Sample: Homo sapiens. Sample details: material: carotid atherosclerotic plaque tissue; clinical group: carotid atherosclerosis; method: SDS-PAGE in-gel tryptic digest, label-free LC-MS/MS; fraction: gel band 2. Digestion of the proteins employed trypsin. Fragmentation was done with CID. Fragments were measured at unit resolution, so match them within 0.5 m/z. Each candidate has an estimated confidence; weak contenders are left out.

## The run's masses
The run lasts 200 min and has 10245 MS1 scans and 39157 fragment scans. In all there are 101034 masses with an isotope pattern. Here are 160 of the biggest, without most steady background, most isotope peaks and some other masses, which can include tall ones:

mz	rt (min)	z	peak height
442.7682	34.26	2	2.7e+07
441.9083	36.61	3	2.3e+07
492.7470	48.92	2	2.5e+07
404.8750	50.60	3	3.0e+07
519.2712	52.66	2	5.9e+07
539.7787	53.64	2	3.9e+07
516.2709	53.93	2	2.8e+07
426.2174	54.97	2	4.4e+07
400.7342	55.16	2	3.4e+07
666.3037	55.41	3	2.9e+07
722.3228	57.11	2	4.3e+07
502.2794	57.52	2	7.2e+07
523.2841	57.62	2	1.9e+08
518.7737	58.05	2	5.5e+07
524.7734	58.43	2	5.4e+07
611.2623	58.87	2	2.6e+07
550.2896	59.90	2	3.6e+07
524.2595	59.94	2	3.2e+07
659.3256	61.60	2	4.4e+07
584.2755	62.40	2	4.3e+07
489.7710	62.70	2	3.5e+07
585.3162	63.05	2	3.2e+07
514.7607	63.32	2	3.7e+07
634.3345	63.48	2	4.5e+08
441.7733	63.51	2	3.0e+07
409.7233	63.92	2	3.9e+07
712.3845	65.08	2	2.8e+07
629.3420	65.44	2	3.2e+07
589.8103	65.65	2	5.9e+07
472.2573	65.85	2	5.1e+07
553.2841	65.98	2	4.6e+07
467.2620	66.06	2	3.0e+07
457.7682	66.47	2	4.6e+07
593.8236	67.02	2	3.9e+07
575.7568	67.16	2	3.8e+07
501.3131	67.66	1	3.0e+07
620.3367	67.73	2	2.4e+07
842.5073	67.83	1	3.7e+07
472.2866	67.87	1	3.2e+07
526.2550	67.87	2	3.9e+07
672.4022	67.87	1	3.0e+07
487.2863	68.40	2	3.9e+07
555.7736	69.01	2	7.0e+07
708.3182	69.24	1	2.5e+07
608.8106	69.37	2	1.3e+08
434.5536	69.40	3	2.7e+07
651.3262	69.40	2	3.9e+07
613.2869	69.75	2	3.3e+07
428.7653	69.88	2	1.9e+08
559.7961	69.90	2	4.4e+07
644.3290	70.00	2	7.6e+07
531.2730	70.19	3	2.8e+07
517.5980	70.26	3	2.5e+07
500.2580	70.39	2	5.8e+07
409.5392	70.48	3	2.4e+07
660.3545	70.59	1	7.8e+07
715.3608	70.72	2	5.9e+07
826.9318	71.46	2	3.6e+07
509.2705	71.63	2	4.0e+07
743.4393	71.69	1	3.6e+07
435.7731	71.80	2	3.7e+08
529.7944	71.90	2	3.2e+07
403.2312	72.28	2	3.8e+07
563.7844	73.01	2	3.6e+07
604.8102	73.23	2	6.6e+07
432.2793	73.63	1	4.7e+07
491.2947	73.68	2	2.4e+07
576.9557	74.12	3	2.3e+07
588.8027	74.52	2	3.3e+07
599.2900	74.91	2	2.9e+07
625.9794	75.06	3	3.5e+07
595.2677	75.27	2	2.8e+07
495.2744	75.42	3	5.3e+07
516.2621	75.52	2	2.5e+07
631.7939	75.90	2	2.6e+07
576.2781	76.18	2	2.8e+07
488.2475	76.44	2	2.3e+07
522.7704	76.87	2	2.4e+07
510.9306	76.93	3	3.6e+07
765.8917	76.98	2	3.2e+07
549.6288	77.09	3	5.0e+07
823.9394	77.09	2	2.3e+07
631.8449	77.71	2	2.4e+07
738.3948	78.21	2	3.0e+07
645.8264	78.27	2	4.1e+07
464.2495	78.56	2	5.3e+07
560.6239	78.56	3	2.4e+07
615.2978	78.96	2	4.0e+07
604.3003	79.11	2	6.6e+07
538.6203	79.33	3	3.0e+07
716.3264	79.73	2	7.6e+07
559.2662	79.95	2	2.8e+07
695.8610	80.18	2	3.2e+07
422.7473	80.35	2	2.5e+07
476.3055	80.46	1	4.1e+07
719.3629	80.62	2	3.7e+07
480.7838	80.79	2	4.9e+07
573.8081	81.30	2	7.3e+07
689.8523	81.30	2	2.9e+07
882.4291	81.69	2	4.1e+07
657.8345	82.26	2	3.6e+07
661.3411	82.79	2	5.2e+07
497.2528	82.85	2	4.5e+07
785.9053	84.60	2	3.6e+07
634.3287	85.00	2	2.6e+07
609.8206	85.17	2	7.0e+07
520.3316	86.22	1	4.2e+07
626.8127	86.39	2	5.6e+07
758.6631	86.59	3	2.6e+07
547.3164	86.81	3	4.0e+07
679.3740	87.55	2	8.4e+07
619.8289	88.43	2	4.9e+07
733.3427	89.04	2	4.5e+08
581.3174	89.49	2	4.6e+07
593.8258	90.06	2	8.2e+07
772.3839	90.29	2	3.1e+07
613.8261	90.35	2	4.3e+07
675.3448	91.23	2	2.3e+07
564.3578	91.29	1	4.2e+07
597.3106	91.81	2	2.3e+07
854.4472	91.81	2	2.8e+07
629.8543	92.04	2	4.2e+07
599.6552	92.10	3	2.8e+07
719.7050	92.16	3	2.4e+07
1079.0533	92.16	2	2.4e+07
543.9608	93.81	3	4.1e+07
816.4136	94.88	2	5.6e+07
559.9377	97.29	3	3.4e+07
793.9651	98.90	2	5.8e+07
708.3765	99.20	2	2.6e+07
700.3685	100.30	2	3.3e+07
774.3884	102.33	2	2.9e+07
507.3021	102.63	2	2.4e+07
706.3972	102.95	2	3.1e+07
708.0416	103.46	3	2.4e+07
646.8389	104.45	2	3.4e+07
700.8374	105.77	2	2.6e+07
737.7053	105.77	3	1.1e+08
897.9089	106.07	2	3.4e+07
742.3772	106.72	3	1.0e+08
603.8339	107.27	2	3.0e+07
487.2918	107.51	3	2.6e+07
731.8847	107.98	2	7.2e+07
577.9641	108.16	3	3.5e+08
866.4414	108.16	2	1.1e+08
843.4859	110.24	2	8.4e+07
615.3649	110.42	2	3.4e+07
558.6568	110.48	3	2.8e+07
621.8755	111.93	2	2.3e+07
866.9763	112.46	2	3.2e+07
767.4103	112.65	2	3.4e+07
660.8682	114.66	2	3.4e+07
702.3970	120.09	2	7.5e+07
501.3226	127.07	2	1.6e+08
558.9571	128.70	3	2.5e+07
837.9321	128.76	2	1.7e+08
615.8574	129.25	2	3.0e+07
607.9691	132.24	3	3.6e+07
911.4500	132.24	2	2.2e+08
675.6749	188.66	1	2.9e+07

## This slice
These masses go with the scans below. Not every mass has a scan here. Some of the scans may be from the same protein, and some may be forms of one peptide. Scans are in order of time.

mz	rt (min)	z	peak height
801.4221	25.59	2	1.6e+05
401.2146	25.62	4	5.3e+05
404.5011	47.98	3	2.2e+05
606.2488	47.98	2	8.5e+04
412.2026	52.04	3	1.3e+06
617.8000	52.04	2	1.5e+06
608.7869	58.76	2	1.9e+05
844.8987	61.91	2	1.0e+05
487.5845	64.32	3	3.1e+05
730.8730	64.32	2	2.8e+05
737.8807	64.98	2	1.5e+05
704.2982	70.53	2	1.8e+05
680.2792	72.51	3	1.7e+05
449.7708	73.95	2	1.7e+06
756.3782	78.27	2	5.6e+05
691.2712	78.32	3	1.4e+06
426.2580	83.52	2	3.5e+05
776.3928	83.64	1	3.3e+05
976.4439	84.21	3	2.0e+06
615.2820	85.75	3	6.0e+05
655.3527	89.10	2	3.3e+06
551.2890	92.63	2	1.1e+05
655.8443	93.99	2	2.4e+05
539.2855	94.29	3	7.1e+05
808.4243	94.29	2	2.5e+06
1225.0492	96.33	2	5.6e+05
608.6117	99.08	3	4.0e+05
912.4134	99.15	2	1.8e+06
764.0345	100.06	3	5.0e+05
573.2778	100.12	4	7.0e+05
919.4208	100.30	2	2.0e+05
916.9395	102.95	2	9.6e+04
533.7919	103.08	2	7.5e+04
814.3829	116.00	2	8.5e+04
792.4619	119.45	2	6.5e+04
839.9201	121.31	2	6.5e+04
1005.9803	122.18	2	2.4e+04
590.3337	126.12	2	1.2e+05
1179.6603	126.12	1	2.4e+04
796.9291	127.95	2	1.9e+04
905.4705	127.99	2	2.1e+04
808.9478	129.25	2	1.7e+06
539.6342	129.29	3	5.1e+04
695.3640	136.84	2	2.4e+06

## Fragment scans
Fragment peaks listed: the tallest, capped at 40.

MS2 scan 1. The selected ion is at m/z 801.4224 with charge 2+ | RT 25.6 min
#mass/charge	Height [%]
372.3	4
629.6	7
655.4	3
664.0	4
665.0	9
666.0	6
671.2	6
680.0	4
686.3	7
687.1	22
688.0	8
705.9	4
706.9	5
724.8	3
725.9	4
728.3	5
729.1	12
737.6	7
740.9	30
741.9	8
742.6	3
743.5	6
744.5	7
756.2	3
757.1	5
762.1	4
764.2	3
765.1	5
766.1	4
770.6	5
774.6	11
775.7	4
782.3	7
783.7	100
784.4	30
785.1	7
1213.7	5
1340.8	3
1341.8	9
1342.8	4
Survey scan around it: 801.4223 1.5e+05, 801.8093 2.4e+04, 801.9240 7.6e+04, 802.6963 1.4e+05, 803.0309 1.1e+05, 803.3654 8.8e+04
Possible identities:
1. QTDEEKEELKKPK, secure, 99%
Fragment matches: 372.3 (y3), 629.6 (y10++), 687.1 (y11++), 737.6 (y12++), 742.6 (y6), 1213.7 (b10-NH3), 1340.8 (b11-H2O), 1341.8 (b11-NH3), 1342.8 (b11-NH3 13C)

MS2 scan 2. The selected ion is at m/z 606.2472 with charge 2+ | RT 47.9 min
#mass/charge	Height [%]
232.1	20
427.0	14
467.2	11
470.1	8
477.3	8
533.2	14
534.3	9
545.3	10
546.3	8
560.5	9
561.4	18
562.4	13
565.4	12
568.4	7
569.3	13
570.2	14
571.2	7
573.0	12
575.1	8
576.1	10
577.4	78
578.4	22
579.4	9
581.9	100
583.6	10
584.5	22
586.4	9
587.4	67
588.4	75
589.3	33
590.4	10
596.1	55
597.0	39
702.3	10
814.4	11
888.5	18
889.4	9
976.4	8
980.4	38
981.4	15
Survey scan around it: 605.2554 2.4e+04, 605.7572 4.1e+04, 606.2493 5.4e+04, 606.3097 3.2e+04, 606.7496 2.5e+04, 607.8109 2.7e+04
Possible identities:
1. YC[+57.0215]ADHFADGR, probable, 90%
Fragment matches: 232.1 (y2), 565.4 (y5), 702.3 (y6), 888.5 (y8), 889.4 (y8 13C), 980.4 (b8), 981.4 (b8 13C)

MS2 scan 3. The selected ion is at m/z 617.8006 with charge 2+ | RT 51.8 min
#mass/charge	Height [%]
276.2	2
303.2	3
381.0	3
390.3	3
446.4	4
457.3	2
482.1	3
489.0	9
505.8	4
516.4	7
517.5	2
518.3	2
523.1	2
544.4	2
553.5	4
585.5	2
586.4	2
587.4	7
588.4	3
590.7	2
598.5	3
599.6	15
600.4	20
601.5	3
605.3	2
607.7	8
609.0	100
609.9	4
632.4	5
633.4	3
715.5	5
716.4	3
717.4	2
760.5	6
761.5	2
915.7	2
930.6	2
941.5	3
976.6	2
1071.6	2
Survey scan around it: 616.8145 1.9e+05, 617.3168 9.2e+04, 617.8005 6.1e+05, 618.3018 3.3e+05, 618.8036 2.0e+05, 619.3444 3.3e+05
Possible identities:
1. EETDKWAVEK, secure, 99%
Fragment matches: 276.2 (y2), 446.4 (y4), 457.3 (b4-H2O), 489.0 (y8++), 553.5 (y9++), 586.4 (b5-NH3), 609.0 (precursor-H2O++), 632.4 (y5), 760.5 (y6), 761.5 (y6 13C), 941.5 (b8-H2O), 976.6 (y8), 1071.6 (b9-NH3)

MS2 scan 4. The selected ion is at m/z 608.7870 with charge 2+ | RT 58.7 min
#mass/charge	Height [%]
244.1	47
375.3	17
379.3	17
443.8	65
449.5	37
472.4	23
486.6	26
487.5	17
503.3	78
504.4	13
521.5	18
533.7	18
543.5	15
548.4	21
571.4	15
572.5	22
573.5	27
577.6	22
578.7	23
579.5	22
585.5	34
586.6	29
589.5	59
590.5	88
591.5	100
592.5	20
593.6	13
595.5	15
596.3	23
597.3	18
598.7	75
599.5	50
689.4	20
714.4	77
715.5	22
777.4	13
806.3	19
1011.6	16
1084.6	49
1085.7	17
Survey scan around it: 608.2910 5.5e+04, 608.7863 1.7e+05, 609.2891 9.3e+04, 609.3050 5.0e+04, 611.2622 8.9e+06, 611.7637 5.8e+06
Possible identities:
1. KLDVEEPDSAN, outside chance, 35%
Fragment matches: 503.3 (y5), 504.4 (y5 13C), 585.5 (b5), 714.4 (b6), 715.5 (b6 13C), 1084.6 (b10), 1085.7 (b10 13C)

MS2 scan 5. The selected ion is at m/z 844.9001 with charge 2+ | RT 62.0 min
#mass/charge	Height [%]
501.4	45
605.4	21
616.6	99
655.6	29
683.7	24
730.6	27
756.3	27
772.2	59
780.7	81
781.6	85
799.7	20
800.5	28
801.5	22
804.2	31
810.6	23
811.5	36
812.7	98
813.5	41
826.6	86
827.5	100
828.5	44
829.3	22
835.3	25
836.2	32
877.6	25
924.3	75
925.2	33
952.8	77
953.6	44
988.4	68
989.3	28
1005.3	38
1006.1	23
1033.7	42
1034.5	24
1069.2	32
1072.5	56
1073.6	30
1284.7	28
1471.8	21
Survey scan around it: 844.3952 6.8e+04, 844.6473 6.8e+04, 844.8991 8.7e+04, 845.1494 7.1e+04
Possible identities: unidentified

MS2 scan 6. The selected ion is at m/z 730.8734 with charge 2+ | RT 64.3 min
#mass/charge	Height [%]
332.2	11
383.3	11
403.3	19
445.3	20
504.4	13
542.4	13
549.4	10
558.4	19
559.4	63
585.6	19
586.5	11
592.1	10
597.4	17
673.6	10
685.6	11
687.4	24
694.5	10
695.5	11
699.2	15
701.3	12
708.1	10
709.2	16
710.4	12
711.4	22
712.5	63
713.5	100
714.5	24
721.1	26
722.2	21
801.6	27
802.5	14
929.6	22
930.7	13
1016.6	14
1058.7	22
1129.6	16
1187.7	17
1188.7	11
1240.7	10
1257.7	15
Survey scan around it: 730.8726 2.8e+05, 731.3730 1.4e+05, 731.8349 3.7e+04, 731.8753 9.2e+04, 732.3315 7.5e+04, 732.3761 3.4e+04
Possible identities:
1. C[+57.0215]LEEKNEILQGK, secure, 99%
Fragment matches: 332.2 (y3), 403.3 (b3), 445.3 (y4), 504.4 (a4), 558.4 (y5), 687.4 (y6), 801.6 (y7), 802.5 (y7 13C), 929.6 (y8), 930.7 (y8 13C), 1016.6 (b8), 1058.7 (y9), 1129.6 (b9), 1187.7 (y10), 1188.7 (y10 13C), 1240.7 (b10-NH3), 1257.7 (b10)

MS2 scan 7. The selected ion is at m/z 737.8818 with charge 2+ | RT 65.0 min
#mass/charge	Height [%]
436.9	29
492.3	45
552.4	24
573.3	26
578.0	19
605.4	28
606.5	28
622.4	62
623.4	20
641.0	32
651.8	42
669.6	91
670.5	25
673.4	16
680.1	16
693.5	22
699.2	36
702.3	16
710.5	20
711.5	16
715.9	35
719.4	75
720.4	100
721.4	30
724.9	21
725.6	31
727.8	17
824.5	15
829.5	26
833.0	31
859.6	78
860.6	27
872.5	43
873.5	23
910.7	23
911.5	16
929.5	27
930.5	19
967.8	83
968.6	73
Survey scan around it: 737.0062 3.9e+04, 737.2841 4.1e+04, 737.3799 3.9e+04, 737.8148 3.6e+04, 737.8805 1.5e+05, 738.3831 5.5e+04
Possible identities: none found

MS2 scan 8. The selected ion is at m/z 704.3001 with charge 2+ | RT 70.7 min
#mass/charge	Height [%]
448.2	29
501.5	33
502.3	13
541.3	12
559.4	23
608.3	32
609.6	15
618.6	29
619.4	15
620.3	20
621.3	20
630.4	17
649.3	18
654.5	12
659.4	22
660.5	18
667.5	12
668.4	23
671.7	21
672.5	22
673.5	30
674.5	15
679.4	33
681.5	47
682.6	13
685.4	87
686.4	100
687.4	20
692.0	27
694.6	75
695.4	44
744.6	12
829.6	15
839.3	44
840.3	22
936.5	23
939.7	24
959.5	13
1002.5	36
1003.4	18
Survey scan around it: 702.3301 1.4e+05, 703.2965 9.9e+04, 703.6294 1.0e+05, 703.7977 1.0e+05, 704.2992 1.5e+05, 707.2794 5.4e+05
Possible identities:
1. VASFYC[+57.0215]AC[+57.0215]PM[+15.9949]GK with an M+1 precursor, favoured, 75%
2. VASFYC[+57.0215]AC[+57.0215]P[+15.9949]MGK with an M+1 precursor, outside chance, 20%
The peaks do not settle the modification site.
Fragment matches (first sequence): 448.2 (y4), 608.3 (y5), 654.5 (y11++), 679.4 (y6), 694.6 (precursor-H2O++), 839.3 (y7), 840.3 (y7 13C), 959.5 (b8), 1002.5 (y8), 1003.4 (y8 13C)

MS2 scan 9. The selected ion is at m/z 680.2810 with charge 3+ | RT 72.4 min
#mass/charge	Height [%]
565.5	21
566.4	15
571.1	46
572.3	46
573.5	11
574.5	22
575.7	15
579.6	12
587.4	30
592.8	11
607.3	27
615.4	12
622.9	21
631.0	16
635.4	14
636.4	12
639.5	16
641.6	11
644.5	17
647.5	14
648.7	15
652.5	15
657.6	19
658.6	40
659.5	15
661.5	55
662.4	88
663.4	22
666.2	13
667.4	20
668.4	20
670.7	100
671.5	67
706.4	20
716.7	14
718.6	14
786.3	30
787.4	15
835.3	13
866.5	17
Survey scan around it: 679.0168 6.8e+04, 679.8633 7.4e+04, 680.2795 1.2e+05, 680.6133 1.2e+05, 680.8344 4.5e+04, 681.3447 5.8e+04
Possible identities:
1. DIDEC[+57.0215]QQGNLC[+57.0215]VN[+0.9840]GQC[+57.0215]K, favoured, 65%
Fragment matches: 587.4 (b10++), 607.3 (y5), 658.6 (b11-H2O++), 667.4 (b11++), 706.4 (y6), 866.5 (y7)

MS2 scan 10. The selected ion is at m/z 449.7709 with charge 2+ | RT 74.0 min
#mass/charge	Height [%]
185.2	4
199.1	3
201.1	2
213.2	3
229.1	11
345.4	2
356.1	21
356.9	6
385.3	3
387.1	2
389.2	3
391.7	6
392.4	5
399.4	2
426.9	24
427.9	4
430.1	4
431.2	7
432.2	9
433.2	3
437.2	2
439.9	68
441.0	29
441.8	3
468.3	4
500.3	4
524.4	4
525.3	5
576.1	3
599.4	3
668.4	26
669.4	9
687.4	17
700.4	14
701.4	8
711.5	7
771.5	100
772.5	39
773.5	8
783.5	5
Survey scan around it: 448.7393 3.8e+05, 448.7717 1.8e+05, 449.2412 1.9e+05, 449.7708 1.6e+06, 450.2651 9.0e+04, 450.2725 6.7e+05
Possible identities:
1. RLETVALP, favoured, 70%
Fragment matches: 229.1 (y2), 599.4 (b5), 783.5 (b7)

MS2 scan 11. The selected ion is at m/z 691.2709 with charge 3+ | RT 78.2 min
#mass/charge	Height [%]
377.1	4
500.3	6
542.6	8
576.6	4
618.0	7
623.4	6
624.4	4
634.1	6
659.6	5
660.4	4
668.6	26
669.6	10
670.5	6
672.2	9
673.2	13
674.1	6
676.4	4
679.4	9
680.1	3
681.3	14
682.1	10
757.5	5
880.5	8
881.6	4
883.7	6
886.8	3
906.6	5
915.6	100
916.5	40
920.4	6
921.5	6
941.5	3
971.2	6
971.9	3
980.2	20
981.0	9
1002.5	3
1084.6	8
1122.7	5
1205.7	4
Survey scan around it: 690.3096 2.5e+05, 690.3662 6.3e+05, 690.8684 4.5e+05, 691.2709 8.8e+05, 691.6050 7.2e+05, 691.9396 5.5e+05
Possible identities: unassigned

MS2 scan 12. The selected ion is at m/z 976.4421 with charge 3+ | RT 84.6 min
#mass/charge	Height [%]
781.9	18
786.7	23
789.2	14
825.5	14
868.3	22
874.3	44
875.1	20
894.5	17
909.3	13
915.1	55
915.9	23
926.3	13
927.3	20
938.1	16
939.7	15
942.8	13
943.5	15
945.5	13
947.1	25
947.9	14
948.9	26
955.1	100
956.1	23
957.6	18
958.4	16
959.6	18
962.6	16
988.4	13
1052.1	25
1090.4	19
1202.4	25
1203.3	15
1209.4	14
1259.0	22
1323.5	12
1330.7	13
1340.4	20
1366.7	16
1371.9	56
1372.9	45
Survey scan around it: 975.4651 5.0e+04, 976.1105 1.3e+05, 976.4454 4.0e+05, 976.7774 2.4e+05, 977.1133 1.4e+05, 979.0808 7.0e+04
Possible identities:
1. SPPEISHGVVAHM[+15.9949]SDSYQ[+0.9840]YGEEVTYK, uncertain, 50%
2. SPPEISHGVVAHM[+15.9949]SDSYQYGEEVTYK with an M+1 precursor, outside chance, 25%
A deamidated peptide is hard to tell from a heavier isotope of the unmodified one.
Fragment matches (first sequence): 825.5 (y7), 915.1 (y24+++), 927.3 (y15++), 988.4 (y8), 1052.1 (b19++), 1090.4 (y19++), 1202.4 (y21++), 1209.4 (b22++), 1259.0 (b23++ or y22++), 1323.5 (y23++), 1371.9 (y24++)

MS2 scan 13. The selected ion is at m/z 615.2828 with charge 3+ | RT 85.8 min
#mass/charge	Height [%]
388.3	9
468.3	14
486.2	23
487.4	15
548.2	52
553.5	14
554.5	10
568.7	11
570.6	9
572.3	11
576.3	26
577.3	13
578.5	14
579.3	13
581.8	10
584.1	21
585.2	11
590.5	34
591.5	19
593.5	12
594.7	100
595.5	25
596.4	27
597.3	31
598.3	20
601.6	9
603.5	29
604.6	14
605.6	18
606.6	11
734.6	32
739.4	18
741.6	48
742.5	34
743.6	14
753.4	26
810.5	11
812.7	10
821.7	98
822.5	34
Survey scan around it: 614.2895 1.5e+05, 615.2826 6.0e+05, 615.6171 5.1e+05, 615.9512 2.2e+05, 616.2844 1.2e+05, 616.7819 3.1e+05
Possible identities:
1. TTC[+71.0371]WDGKLEYPTC[+57.0215]AK, uncertain, 40%
Fragment matches: 548.2 (y13+++), 553.5 (b9++), 576.3 (y5), 577.3 (y5 13C), 584.1 (y10++), 734.6 (y12++), 739.4 (y6), 821.7 (y13++)

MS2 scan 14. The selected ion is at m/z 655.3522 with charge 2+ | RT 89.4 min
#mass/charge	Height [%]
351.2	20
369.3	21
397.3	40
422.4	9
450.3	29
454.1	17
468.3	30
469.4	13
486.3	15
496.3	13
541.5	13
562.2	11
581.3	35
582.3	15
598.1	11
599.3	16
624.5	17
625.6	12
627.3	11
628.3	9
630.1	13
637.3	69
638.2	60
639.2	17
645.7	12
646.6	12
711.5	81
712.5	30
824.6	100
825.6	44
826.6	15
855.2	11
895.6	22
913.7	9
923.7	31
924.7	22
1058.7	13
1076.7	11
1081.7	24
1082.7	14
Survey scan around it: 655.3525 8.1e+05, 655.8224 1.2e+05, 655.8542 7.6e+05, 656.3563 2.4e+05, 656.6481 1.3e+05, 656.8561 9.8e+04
Possible identities:
1. EVGTVLSQVYSK, secure, 99%
Fragment matches: 369.3 (b4-H2O), 397.3 (y3), 468.3 (b5-H2O), 469.4 (b5-H2O 13C), 486.3 (b5), 496.3 (y4), 541.5 (y10++), 599.3 (b6), 624.5 (y5), 646.6 (precursor-H2O++), 711.5 (y6), 712.5 (y6 13C), 824.6 (y7), 825.6 (y7 13C), 895.6 (b9-H2O), 913.7 (b9), 923.7 (y8), 924.7 (y8 13C), 1058.7 (b10-H2O), 1076.7 (b10), 1081.7 (y10), 1082.7 (y10 13C)

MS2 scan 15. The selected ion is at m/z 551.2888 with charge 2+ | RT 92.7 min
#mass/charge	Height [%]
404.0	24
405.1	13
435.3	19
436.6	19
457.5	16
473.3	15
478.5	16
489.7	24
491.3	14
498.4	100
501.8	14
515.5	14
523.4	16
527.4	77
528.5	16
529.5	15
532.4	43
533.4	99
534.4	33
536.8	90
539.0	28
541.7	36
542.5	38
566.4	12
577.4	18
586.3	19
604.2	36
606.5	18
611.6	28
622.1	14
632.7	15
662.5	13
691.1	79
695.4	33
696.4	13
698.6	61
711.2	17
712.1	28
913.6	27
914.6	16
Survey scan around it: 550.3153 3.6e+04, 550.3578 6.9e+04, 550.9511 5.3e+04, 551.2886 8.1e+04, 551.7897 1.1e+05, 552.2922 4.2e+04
Possible identities: unassigned

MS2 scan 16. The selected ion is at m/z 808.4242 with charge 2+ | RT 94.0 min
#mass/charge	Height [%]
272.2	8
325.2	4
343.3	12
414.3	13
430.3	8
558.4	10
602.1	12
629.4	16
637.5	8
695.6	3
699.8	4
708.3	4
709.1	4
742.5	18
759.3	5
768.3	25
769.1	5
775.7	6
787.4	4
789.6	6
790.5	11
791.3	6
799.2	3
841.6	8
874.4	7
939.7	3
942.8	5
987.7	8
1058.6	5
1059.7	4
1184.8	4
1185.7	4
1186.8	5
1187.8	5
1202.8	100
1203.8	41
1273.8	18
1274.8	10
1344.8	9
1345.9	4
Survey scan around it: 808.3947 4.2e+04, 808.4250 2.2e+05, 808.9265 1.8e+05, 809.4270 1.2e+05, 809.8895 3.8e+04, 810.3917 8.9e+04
Possible identities:
1. AEAAAPYTVLAQSAPR, secure, 99%
Fragment matches: 272.2 (b3 or y2), 325.2 (b4-H2O), 343.3 (b4 or y3), 414.3 (b5), 430.3 (y4), 558.4 (y5), 602.1 (y11++), 629.4 (y6), 637.5 (y12++), 742.5 (y7), 841.6 (y8), 874.4 (b9), 987.7 (b10), 1058.6 (b11), 1059.7 (b11 13C), 1184.8 (y11-H2O), 1185.7 (y11-NH3), 1186.8 (b12), 1202.8 (y11), 1203.8 (y11 13C), 1273.8 (y12), 1274.8 (y12 13C), 1344.8 (y13 or b14)

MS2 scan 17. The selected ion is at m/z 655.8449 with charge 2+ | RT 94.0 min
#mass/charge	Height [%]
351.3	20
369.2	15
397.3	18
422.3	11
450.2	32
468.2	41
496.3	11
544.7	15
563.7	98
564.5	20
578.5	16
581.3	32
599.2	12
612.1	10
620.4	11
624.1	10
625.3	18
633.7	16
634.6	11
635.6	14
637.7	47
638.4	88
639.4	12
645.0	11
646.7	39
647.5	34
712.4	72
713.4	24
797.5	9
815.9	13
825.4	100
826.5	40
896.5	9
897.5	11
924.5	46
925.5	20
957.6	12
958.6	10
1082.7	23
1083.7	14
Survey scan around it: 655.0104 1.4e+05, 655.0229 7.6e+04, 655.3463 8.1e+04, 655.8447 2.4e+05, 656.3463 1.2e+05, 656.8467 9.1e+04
Relative to scan 14, this peptide measures about 0.99 Da heavier. The peaks in common include scan 14's b6, y3 and y4.
Possible identities:
1. EVGTVLSQ[+0.9840]VYSK, secure, 98%
Fragment matches: 369.2 (b4-H2O), 397.3 (y3), 468.2 (b5-H2O), 496.3 (y4), 581.3 (b6-H2O), 599.2 (b6), 625.3 (y5), 646.7 (precursor-H2O++), 712.4 (y6), 713.4 (y6 13C), 797.5 (b8-H2O), 825.4 (y7), 826.5 (y7 13C), 896.5 (b9-H2O), 897.5 (b9-NH3), 924.5 (y8), 925.5 (y8 13C), 1082.7 (y10), 1083.7 (y10 13C)

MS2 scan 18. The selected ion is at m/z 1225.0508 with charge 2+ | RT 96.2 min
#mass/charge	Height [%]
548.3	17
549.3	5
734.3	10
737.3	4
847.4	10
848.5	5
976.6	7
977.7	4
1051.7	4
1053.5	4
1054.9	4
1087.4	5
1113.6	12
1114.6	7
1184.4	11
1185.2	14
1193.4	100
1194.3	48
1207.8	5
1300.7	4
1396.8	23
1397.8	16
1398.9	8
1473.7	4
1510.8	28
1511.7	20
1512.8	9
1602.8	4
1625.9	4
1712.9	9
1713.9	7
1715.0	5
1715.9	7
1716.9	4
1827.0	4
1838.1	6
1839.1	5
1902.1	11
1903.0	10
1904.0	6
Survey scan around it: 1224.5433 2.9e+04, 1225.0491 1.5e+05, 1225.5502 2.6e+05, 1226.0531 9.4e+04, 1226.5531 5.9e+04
Possible identities:
1. IYAM[+15.9949]EISDNPGEHELGEPEFR, secure, 99%
Fragment matches: 548.3 (y4), 549.3 (y4 13C), 734.3 (y6), 737.3 (b6), 847.4 (y7), 848.5 (y7 13C), 976.6 (y8), 977.7 (y8 13C), 1051.7 (y18++), 1053.5 (b9), 1087.4 (y19++), 1113.6 (y9), 1114.6 (y9 13C), 1207.8 (b11), 1396.8 (y12), 1397.8 (y12 13C), 1473.7 (b13), 1510.8 (y13), 1511.7 (y13 13C), 1602.8 (b14), 1625.9 (y14), 1712.9 (y15), 1713.9 (y15 13C), 1715.9 (b15), 1716.9 (b15 13C), 1902.1 (b17), 1903.0 (b17 13C)

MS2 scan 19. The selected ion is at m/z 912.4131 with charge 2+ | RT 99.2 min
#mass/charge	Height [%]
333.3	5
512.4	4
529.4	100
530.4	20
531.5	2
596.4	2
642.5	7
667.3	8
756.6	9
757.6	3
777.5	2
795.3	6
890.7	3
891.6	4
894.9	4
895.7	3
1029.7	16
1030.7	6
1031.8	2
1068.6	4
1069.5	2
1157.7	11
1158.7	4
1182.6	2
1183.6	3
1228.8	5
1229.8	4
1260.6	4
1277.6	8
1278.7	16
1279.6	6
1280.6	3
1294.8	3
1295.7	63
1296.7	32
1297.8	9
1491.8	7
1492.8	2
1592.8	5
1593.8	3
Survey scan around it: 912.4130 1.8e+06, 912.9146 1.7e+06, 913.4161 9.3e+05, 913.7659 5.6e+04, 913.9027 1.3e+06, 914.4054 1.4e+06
Possible identities:
1. DSDDYAQLC[+57.0215]NIPVTGR, secure, 99%
Fragment matches: 333.3 (y3), 512.4 (y5-NH3), 529.4 (y5), 530.4 (y5 13C), 596.4 (b5), 642.5 (y6), 667.3 (b6), 756.6 (y7), 757.6 (y7 13C), 777.5 (b7-H2O), 795.3 (b7), 891.6 (b8-NH3), 1029.7 (y9), 1030.7 (y9 13C), 1068.6 (b9), 1069.5 (b9 13C), 1157.7 (y10), 1158.7 (y10 13C), 1182.6 (b10), 1228.8 (y11), 1229.8 (y11 13C), 1277.6 (b11-H2O), 1278.7 (b11-NH3), 1279.6 (b11-NH3 13C), 1295.7 (b11), 1296.7 (b11 13C), 1491.8 (b13), 1492.8 (b13 13C), 1592.8 (b14), 1593.8 (b14 13C)

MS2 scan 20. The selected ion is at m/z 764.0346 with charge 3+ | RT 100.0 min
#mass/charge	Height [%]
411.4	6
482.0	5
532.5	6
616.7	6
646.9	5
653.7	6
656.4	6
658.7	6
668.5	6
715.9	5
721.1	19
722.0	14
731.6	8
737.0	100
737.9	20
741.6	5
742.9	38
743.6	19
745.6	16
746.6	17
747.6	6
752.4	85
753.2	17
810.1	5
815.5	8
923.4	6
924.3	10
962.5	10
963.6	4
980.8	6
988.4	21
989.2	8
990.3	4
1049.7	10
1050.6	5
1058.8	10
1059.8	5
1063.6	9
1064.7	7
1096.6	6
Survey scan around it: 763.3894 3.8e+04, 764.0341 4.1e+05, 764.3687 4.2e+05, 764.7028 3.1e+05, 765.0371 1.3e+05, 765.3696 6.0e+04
Possible identities:
1. EWENNKEALLTFM[+15.9949]EQVHR, secure, 99%
Fragment matches: 411.4 (y3), 482.0 (y7++), 532.5 (y8++), 668.5 (y5), 721.1 (y17+++), 745.6 (y12++), 815.5 (y6), 962.5 (y7), 963.6 (y7 13C), 988.4 (y16++), 1049.7 (b17-H2O++), 1058.8 (b17++), 1063.6 (y8), 1064.7 (y8 13C), 1096.6 (b9-H2O)

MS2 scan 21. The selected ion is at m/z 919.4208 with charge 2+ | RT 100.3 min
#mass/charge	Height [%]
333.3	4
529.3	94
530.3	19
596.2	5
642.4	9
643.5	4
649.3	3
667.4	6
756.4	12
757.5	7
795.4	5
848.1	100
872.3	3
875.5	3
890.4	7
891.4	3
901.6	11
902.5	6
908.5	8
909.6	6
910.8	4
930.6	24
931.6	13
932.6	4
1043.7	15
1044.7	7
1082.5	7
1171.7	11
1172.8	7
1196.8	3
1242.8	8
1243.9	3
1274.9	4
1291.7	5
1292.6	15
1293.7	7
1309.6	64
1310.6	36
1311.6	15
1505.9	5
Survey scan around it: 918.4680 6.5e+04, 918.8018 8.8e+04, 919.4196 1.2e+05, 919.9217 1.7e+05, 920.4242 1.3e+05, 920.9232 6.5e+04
Compared with scan 19, the neutral mass is about 14.02 Da heavier. Recurring here: scan 19's b5, b6, b7, y3, y5, y6 and y7. Shifted by that mass: scan 19's b9 to 1082.5, b11 to 1309.6, b13 to 1505.9, y9 to 1043.7, y10 to 1171.7.
Possible identities:
1. DSDDYAQLC[+71.0371]NIPVTGR, probable, 90%
Fragment matches: 333.3 (y3), 529.3 (y5), 530.3 (y5 13C), 596.2 (b5), 642.4 (y6), 643.5 (y6 13C), 649.3 (b6-H2O), 667.4 (b6), 756.4 (y7), 757.5 (y7 13C), 795.4 (b7), 890.4 (b8-H2O), 908.5 (b8), 930.6 (y8), 931.6 (y8 13C), 1043.7 (y9), 1044.7 (y9 13C), 1082.5 (b9), 1171.7 (y10), 1172.8 (y10 13C), 1242.8 (y11), 1243.9 (y11 13C), 1291.7 (b11-H2O), 1292.6 (b11-NH3), 1293.7 (b11-NH3 13C), 1309.6 (b11), 1310.6 (b11 13C), 1505.9 (b13)

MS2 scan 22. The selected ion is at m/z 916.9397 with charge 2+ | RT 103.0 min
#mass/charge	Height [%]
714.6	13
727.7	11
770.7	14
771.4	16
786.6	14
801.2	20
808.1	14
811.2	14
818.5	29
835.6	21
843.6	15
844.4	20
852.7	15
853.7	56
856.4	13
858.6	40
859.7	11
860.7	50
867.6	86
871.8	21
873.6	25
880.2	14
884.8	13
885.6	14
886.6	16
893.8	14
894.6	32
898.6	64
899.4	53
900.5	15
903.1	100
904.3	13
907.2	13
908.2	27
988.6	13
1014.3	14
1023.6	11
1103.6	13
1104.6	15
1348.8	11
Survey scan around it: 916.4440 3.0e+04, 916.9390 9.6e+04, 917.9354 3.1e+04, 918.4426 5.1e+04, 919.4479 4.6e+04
Possible identities:
1. AGINQNMDAVTEELQAK with an M+1 precursor, outside chance, 25%
2. AGIN[+0.9840]QNMDAVTEELQAK, outside chance, 10%
Fragment matches (first sequence): 818.5 (y7), 844.4 (b8), 852.7 (y15++), 988.6 (y9), 1014.3 (b10), 1103.6 (y10), 1348.8 (y12)

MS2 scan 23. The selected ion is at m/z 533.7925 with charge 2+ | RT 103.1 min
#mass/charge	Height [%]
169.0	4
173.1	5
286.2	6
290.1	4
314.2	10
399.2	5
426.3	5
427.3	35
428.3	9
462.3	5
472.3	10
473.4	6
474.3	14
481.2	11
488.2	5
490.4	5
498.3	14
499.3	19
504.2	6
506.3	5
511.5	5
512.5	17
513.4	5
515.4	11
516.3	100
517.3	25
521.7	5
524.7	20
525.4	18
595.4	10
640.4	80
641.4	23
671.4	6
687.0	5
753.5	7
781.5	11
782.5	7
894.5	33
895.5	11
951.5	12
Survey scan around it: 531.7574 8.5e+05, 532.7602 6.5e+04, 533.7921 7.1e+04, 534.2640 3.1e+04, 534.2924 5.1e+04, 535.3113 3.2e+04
Possible identities:
1. LAELPADALGP, secure, 99%
Fragment matches: 173.1 (y2), 314.2 (b3), 399.2 (a4), 427.3 (b4), 428.3 (b4 13C), 472.3 (y5), 506.3 (b5-H2O), 524.7 (precursor-H2O++), 595.4 (b6), 640.4 (y7), 641.4 (y7 13C), 781.5 (b8), 782.5 (b8 13C), 894.5 (b9), 895.5 (b9 13C), 951.5 (b10)

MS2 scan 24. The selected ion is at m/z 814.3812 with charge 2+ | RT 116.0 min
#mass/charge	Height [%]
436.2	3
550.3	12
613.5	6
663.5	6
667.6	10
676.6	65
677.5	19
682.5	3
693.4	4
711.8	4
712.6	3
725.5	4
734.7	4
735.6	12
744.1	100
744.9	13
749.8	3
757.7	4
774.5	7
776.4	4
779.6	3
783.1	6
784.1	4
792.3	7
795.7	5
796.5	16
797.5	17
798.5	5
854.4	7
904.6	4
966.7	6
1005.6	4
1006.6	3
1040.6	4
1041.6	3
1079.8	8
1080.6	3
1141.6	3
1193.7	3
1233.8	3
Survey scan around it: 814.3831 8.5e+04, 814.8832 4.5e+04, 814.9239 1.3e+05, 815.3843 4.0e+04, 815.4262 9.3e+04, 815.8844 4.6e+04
Possible identities:
1. IYPLTWN[+0.9840]GSLC[+57.0215]M[+15.9949]R, probable, 95%
Fragment matches: 667.6 (y11-H2O++), 676.6 (y11++), 682.5 (y5), 774.5 (b6), 854.4 (y7), 1005.6 (a9), 1040.6 (y8), 1041.6 (y8 13C), 1141.6 (y9)

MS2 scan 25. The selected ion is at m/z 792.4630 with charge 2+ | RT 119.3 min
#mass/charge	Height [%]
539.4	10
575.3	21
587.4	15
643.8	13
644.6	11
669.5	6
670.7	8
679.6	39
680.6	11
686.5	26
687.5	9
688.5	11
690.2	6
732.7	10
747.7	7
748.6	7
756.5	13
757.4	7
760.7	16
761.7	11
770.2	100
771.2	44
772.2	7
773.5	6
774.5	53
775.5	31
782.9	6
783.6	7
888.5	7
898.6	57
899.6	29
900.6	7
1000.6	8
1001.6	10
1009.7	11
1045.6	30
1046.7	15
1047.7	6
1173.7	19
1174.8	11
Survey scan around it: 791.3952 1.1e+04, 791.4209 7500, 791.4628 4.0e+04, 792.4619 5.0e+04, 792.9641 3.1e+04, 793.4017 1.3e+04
Possible identities:
1. LIALQM[+15.9949]PLLTEGIR, secure, 99%
Fragment matches: 539.4 (b5), 575.3 (y5), 587.4 (y10++), 669.5 (b6-NH3), 679.6 (y12++), 686.5 (b6), 687.5 (b6 13C), 688.5 (y6), 898.6 (y8), 899.6 (y8 13C), 1009.7 (b9), 1045.6 (y9), 1046.7 (y9 13C), 1173.7 (y10), 1174.8 (y10 13C)

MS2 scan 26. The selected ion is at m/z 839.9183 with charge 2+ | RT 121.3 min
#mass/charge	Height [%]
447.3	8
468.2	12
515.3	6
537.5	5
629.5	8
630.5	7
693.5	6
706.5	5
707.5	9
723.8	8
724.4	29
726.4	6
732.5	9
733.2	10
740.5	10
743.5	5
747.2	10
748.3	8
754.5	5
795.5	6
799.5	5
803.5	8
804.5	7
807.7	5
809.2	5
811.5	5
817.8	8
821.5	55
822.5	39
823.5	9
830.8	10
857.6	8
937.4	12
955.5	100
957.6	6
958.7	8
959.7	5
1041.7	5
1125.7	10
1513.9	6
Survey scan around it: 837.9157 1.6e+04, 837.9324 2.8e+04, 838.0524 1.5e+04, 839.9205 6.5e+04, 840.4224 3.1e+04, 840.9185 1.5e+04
Possible identities:
1. VVAQGVGIPEDSIFTM[+15.9949], outside chance, 30%
2. VVAQGVGIP[+15.9949]EDSIFTM, outside chance, 25%
The peaks do not settle the modification site.
Fragment matches (first sequence): 537.5 (b6-NH3), 706.5 (b8-H2O), 707.5 (b8-NH3), 724.4 (b8), 803.5 (b9-H2O), 821.5 (b9), 830.8 (precursor-H2O++), 937.4 (y8-H2O), 955.5 (y8), 1125.7 (y10), 1513.9 (b15)

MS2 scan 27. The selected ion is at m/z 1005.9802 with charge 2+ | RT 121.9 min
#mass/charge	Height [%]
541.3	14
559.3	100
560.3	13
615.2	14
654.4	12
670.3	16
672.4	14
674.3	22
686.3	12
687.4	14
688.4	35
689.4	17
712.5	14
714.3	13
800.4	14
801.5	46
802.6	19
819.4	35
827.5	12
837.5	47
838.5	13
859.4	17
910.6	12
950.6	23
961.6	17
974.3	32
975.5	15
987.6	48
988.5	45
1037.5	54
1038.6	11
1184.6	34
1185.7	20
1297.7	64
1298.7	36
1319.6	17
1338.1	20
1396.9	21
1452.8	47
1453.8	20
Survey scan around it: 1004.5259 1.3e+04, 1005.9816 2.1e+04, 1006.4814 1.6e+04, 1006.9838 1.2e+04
Possible identities:
1. IGEDAEVLM[+15.9949]SLYDPVESK, probable, 90%
Fragment matches: 559.3 (y5), 560.3 (y5 13C), 674.3 (y6), 686.3 (a7), 714.3 (b7), 819.4 (y7-H2O), 827.5 (b8), 837.5 (y7), 838.5 (y7 13C), 950.6 (y8), 1037.5 (y9), 1038.6 (y9 13C), 1184.6 (y10), 1185.7 (y10 13C), 1297.7 (y11), 1298.7 (y11 13C), 1319.6 (b12-H2O), 1396.9 (y12), 1452.8 (b13), 1453.8 (b13 13C)

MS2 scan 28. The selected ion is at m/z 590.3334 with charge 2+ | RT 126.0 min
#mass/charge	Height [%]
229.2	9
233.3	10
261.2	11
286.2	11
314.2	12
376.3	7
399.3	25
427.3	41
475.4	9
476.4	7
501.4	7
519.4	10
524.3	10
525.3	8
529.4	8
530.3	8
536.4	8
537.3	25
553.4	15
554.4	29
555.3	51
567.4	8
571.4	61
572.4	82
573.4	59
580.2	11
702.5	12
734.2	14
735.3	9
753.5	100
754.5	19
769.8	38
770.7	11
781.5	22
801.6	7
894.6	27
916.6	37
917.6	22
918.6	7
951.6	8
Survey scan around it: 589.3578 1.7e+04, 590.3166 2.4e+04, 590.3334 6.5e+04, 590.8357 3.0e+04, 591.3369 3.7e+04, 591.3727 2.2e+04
Compared with scan 23, the neutral mass is about 113.08 Da heavier. The peaks in common include that scan's b3, b4, b8, b9 and b10. Moved by the same mass: scan 23's y7 to 753.5 (y8 here).
Possible identities:
1. LAELPADALGPL, secure, 99%
Fragment matches: 229.2 (y2), 286.2 (y3 or a3), 314.2 (b3), 399.3 (y4), 427.3 (b4), 524.3 (b5), 753.5 (y8), 754.5 (y8 13C), 781.5 (b8), 894.6 (b9), 951.6 (b10)

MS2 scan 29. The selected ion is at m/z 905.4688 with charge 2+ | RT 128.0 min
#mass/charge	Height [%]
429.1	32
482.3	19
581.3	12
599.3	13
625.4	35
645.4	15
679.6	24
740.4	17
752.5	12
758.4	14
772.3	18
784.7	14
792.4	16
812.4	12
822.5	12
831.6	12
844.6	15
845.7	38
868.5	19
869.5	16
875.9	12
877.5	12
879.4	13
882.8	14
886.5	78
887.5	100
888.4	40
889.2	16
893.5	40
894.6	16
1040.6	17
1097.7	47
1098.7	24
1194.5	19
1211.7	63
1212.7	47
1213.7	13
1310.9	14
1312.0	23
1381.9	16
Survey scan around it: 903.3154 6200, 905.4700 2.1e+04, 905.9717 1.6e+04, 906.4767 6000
Possible identities:
1. EIGEAVNGFTLTNAVFK, secure, 99%
Fragment matches: 429.1 (b4), 482.3 (b5-H2O), 581.3 (b6-H2O), 599.3 (b6), 679.6 (y6), 752.5 (b8-H2O), 784.7 (y15++), 792.4 (y7), 893.5 (y8), 894.6 (y8 13C), 1040.6 (y9), 1097.7 (y10), 1098.7 (y10 13C), 1211.7 (y11), 1212.7 (y11 13C), 1310.9 (y12), 1381.9 (y13)

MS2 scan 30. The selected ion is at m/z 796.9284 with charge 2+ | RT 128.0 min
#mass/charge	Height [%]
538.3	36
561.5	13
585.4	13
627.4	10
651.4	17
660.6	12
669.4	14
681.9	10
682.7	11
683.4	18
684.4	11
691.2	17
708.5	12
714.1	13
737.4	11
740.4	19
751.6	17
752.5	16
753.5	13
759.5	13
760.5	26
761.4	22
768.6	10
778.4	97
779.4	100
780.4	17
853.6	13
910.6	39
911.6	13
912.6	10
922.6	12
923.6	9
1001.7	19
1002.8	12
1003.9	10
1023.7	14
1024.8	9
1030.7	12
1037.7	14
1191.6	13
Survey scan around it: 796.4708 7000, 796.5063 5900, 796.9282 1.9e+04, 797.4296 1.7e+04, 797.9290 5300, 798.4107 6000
Possible identities:
1. VLLDQ[+0.9840]LGTTISFER, probable, 95%
Fragment matches: 538.3 (y4), 651.4 (y5), 683.4 (b6), 740.4 (b7), 752.5 (y6), 853.6 (y7), 910.6 (y8), 911.6 (y8 13C), 1023.7 (y9), 1024.8 (y9 13C), 1037.7 (b10-H2O)

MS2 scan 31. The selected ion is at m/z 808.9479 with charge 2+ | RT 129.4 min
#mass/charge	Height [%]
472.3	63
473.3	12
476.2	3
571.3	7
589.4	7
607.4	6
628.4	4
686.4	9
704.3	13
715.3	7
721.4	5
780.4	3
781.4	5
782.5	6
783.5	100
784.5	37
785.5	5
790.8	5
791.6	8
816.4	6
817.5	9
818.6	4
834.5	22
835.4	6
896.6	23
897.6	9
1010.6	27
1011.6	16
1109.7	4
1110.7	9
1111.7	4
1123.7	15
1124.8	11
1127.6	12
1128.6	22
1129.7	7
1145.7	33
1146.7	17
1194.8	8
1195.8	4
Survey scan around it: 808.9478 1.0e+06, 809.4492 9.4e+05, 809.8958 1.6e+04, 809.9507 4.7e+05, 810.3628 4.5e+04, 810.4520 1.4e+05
Possible identities:
1. TSSFALNLPTLPEVK, secure, 99%
Fragment matches: 472.3 (y4), 473.3 (y4 13C), 476.2 (b5-H2O), 607.4 (b6), 686.4 (y6), 704.3 (b7-NH3), 721.4 (b7), 783.5 (y7), 784.5 (y7 13C), 816.4 (b8-H2O), 817.5 (b8-NH3), 818.6 (b8-NH3 13C), 834.5 (b8), 835.4 (b8 13C), 896.6 (y8), 897.6 (y8 13C), 1010.6 (y9), 1011.6 (y9 13C), 1123.7 (y10), 1124.8 (y10 13C), 1127.6 (b11-H2O), 1128.6 (b11-NH3), 1129.7 (b11-NH3 13C), 1145.7 (b11), 1146.7 (b11 13C), 1194.8 (y11), 1195.8 (y11 13C)

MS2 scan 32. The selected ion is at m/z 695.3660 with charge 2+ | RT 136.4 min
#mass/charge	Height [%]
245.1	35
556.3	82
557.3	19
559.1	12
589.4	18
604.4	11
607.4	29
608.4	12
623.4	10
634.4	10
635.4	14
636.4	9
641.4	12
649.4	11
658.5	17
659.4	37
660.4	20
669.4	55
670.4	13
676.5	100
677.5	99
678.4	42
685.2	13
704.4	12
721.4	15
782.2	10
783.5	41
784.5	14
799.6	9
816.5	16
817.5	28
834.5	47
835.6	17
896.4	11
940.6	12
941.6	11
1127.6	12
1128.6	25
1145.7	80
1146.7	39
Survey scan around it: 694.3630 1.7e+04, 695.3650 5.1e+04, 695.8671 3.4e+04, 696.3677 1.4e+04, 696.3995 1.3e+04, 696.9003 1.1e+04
Relative to scan 31, the neutral mass is about 227.16 Da lighter. Shared peaks include that scan's b6, b7, b8 and b11. Shifted by that mass: scan 31's y4 to 245.1 (y2 here), y7 to 556.3 (y5 here), y8 to 669.4 (y6 here), y9 to 783.5 (y7 here), y10 to 896.4 (y8 here).
Possible identities:
1. TSSFALNLPTLPE, probable, 90%
Fragment matches: 245.1 (y2), 556.3 (y5), 557.3 (y5 13C), 589.4 (b6-H2O), 607.4 (b6), 608.4 (b6 13C), 669.4 (y6), 670.4 (y6 13C), 704.4 (b7-NH3), 721.4 (b7), 783.5 (y7), 784.5 (y7 13C), 816.5 (b8-H2O), 817.5 (b8-NH3), 834.5 (b8), 835.6 (b8 13C), 896.4 (y8), 1127.6 (b11-H2O), 1128.6 (b11-NH3), 1145.7 (b11), 1146.7 (b11 13C)

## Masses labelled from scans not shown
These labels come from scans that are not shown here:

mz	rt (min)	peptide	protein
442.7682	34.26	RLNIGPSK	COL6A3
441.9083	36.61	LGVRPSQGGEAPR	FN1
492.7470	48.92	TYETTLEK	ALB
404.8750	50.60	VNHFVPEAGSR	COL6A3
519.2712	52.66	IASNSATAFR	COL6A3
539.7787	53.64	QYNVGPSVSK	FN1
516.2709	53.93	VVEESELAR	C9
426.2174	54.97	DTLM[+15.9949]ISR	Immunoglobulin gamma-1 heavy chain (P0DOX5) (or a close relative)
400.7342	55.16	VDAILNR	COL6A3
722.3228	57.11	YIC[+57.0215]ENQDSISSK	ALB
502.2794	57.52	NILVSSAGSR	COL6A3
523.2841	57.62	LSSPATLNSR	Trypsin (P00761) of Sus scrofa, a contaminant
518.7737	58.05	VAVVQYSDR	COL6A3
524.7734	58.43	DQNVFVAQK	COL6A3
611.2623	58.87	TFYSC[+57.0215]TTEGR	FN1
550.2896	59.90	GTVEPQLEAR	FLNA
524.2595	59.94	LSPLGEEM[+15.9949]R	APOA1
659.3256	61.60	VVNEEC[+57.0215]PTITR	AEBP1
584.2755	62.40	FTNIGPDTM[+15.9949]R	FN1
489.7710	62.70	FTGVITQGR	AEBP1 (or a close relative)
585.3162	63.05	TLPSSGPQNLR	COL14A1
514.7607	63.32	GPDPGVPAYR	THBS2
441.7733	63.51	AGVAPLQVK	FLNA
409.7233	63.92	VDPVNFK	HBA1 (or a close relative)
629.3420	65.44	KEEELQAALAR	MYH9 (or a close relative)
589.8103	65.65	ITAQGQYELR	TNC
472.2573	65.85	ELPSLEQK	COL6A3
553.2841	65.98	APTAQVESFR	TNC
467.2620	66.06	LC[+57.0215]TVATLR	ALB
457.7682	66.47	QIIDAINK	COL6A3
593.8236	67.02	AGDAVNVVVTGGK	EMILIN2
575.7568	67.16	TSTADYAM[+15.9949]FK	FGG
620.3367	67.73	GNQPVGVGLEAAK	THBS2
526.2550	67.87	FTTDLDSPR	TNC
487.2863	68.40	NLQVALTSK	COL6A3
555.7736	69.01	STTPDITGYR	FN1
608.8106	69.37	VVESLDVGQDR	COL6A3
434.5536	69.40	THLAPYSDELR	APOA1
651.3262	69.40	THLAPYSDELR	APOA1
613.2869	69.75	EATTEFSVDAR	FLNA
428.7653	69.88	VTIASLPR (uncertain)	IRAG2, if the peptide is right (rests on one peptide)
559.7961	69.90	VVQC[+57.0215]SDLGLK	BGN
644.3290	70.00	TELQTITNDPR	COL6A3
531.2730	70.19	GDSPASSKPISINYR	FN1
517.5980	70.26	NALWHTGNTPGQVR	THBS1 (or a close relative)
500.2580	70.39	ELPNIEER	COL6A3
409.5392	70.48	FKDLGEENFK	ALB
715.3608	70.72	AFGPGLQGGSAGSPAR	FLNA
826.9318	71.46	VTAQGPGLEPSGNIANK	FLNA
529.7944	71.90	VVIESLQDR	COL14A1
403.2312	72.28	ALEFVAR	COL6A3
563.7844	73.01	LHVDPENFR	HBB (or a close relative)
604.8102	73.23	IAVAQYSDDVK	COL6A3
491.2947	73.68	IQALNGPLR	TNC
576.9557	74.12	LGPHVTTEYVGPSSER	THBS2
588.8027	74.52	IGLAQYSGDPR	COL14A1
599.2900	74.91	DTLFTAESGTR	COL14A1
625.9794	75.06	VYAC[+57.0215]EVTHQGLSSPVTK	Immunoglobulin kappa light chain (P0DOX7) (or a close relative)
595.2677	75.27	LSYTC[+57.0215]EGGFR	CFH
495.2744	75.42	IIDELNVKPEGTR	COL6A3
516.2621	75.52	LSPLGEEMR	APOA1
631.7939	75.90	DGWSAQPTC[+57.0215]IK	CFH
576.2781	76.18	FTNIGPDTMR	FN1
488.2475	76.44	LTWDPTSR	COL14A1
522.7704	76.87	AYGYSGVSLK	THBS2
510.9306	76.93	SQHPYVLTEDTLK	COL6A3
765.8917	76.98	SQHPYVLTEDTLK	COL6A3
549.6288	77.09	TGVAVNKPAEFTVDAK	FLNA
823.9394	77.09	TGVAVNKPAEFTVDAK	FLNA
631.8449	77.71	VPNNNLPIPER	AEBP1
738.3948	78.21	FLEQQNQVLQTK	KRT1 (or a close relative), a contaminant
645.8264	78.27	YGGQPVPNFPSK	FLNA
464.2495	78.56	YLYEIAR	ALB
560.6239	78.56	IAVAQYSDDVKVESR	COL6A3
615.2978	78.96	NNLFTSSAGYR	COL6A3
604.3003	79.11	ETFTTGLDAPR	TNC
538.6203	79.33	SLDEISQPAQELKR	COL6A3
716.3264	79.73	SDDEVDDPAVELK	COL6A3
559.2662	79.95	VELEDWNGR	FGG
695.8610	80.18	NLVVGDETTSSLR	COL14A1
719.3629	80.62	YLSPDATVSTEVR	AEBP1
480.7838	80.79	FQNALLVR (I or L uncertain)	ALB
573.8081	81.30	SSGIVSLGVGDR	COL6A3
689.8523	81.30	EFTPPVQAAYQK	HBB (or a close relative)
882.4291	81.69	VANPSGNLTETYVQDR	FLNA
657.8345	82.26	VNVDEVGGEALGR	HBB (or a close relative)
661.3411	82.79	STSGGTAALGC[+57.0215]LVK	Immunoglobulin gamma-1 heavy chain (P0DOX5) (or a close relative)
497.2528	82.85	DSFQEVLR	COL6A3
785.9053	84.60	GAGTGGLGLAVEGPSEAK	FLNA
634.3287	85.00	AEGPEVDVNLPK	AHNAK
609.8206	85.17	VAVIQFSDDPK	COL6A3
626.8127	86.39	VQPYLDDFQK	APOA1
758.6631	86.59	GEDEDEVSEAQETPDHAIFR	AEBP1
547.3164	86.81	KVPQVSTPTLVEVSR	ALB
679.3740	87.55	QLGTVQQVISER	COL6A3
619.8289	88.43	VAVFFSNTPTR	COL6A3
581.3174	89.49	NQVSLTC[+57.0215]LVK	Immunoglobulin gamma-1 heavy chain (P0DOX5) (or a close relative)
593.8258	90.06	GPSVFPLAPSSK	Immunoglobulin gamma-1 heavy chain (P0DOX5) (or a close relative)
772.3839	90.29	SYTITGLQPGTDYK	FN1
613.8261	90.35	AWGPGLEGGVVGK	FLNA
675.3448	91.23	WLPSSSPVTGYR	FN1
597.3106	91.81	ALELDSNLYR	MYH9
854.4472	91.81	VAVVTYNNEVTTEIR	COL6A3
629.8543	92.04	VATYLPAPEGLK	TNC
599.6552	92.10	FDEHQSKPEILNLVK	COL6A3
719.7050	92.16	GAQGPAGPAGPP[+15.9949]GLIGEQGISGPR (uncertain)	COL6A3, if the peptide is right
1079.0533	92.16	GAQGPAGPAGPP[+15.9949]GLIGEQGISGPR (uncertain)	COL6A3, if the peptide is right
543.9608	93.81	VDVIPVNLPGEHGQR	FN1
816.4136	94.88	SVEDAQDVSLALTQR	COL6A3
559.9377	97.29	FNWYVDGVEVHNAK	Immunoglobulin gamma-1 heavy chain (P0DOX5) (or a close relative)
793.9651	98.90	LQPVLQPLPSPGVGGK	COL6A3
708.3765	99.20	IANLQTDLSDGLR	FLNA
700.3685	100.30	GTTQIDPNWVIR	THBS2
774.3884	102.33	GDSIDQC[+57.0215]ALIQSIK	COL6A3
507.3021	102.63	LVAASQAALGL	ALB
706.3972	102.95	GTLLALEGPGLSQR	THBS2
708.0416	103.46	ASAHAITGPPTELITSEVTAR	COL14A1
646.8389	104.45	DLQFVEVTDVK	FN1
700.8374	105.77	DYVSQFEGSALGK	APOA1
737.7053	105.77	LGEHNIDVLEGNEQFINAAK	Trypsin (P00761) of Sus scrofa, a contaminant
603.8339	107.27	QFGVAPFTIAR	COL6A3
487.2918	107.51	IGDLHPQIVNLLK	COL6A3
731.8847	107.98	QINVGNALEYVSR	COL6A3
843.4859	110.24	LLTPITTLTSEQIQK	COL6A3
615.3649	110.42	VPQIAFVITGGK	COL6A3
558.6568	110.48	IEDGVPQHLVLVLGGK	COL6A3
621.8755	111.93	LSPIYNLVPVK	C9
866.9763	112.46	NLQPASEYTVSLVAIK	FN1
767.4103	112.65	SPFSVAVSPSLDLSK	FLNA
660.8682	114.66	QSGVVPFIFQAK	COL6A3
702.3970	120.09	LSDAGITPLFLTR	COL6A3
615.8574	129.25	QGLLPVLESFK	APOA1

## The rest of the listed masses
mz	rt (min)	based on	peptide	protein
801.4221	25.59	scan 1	QTDEEKEELKKPK	AEBP1
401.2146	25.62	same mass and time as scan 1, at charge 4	QTDEEKEELKKPK	AEBP1
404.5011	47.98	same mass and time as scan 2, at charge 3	YC[+57.0215]ADHFADGR	NOTCH3
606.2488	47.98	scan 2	YC[+57.0215]ADHFADGR	NOTCH3
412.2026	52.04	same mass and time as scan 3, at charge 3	EETDKWAVEK	AEBP1
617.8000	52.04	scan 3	EETDKWAVEK	AEBP1
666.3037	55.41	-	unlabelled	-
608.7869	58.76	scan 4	KLDVEEPDSAN (only a guess)	NUMA1, if the peptide is right
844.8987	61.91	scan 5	unlabelled	-
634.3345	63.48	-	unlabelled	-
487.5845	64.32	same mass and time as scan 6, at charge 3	C[+57.0215]LEEKNEILQGK	NUMA1
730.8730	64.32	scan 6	C[+57.0215]LEEKNEILQGK	NUMA1
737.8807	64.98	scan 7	unlabelled	-
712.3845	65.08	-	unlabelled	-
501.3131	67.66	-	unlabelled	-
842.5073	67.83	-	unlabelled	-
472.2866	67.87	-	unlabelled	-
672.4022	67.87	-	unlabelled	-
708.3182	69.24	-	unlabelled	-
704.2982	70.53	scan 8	VASFYC[+57.0215]AC[+57.0215]PM[+15.9949]GK with an M+1 precursor (site uncertain)	NOTCH3
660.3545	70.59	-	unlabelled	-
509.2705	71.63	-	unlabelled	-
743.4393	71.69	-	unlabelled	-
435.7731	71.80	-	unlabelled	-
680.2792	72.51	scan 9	DIDEC[+57.0215]QQGNLC[+57.0215]VN[+0.9840]GQC[+57.0215]K (uncertain)	LTBP1, if the peptide is right
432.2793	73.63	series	likely an ethoxylated polymer, one of a series with steps of C2H4O	-
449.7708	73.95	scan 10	RLETVALP (uncertain)	MACF1, if the peptide is right
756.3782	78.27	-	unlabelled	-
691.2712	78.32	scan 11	unlabelled	-
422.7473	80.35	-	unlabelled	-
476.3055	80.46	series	likely an ethoxylated polymer, one of a series with steps of C2H4O	-
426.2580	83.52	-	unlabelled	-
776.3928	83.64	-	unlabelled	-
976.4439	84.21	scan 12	SPPEISHGVVAHM[+15.9949]SDSYQ[+0.9840]YGEEVTYK (only a guess)	CFH, if the peptide is right
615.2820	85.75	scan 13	TTC[+71.0371]WDGKLEYPTC[+57.0215]AK (only a guess)	CFH (or a close relative), if the peptide is right
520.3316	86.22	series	likely an ethoxylated polymer, one of a series with steps of C2H4O	-
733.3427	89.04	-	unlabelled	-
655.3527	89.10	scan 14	EVGTVLSQVYSK	APOB
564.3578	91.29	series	likely an ethoxylated polymer, one of a series with steps of C2H4O	-
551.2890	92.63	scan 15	unlabelled	-
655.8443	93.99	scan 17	EVGTVLSQ[+0.9840]VYSK	APOB
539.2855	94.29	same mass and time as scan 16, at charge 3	AEAAAPYTVLAQSAPR	LTBP4
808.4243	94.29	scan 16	AEAAAPYTVLAQSAPR	LTBP4
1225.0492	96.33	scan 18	IYAM[+15.9949]EISDNPGEHELGEPEFR	AEBP1
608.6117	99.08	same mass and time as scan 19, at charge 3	DSDDYAQLC[+57.0215]NIPVTGR	LTBP1
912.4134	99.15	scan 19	DSDDYAQLC[+57.0215]NIPVTGR	LTBP1
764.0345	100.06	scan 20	EWENNKEALLTFM[+15.9949]EQVHR	AEBP1
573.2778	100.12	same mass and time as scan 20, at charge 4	EWENNKEALLTFM[+15.9949]EQVHR	AEBP1
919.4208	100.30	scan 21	DSDDYAQLC[+71.0371]NIPVTGR	LTBP1
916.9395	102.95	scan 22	AGINQNMDAVTEELQAK with an M+1 precursor (only a guess)	MACF1, if the peptide is right
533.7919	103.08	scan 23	LAELPADALGP	IGFALS
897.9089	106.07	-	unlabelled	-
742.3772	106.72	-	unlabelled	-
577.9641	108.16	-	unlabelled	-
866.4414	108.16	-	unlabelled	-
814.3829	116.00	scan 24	IYPLTWN[+0.9840]GSLC[+57.0215]M[+15.9949]R	AEBP1
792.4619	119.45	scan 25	LIALQM[+15.9949]PLLTEGIR	DOCK5
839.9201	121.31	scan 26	VVAQGVGIPEDSIFTM[+15.9949] (only a guess)	AMBP, if the peptide is right
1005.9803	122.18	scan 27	IGEDAEVLM[+15.9949]SLYDPVESK	DOCK1
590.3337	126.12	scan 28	LAELPADALGPL	IGFALS
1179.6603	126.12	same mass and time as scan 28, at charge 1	LAELPADALGPL	IGFALS
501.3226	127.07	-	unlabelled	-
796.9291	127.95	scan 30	VLLDQ[+0.9840]LGTTISFER	APOB
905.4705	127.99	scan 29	EIGEAVNGFTLTNAVFK	HMCN1
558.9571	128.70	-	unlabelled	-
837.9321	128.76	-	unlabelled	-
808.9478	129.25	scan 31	TSSFALNLPTLPEVK	APOB
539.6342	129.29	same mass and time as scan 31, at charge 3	TSSFALNLPTLPEVK	APOB
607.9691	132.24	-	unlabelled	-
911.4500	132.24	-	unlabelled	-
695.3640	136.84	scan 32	TSSFALNLPTLPE	APOB
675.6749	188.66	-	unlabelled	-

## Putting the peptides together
- Scans 1, 3, 18, 20 and 24: 5 peptides of Adipocyte enhancer-binding protein 1 (AEBP1, Q8IUX7). These scans cover residues 331-343, 351-360, 522-534, 599-619 and 889-906 of its 1158 residues.
- Scans 2 and 8: 2 peptides of Neurogenic locus notch homolog protein 3 (NOTCH3, Q9UM47). These scans cover residues 333-344 and 1474-1483 of its 2321 residues.
- Scans 14, 17, 30, 31 and 32: 4 peptides of Apolipoprotein B-100 (APOB, P04114). These scans cover residues 2296-2309, 3776-3790 and 4223-4234 of its 4563 residues.
- Scans 23 and 28: 2 peptides of Insulin-like growth factor-binding protein complex acid labile subunit (IGFALS, P35858). These scans cover residues 470-481 of its 605 residues.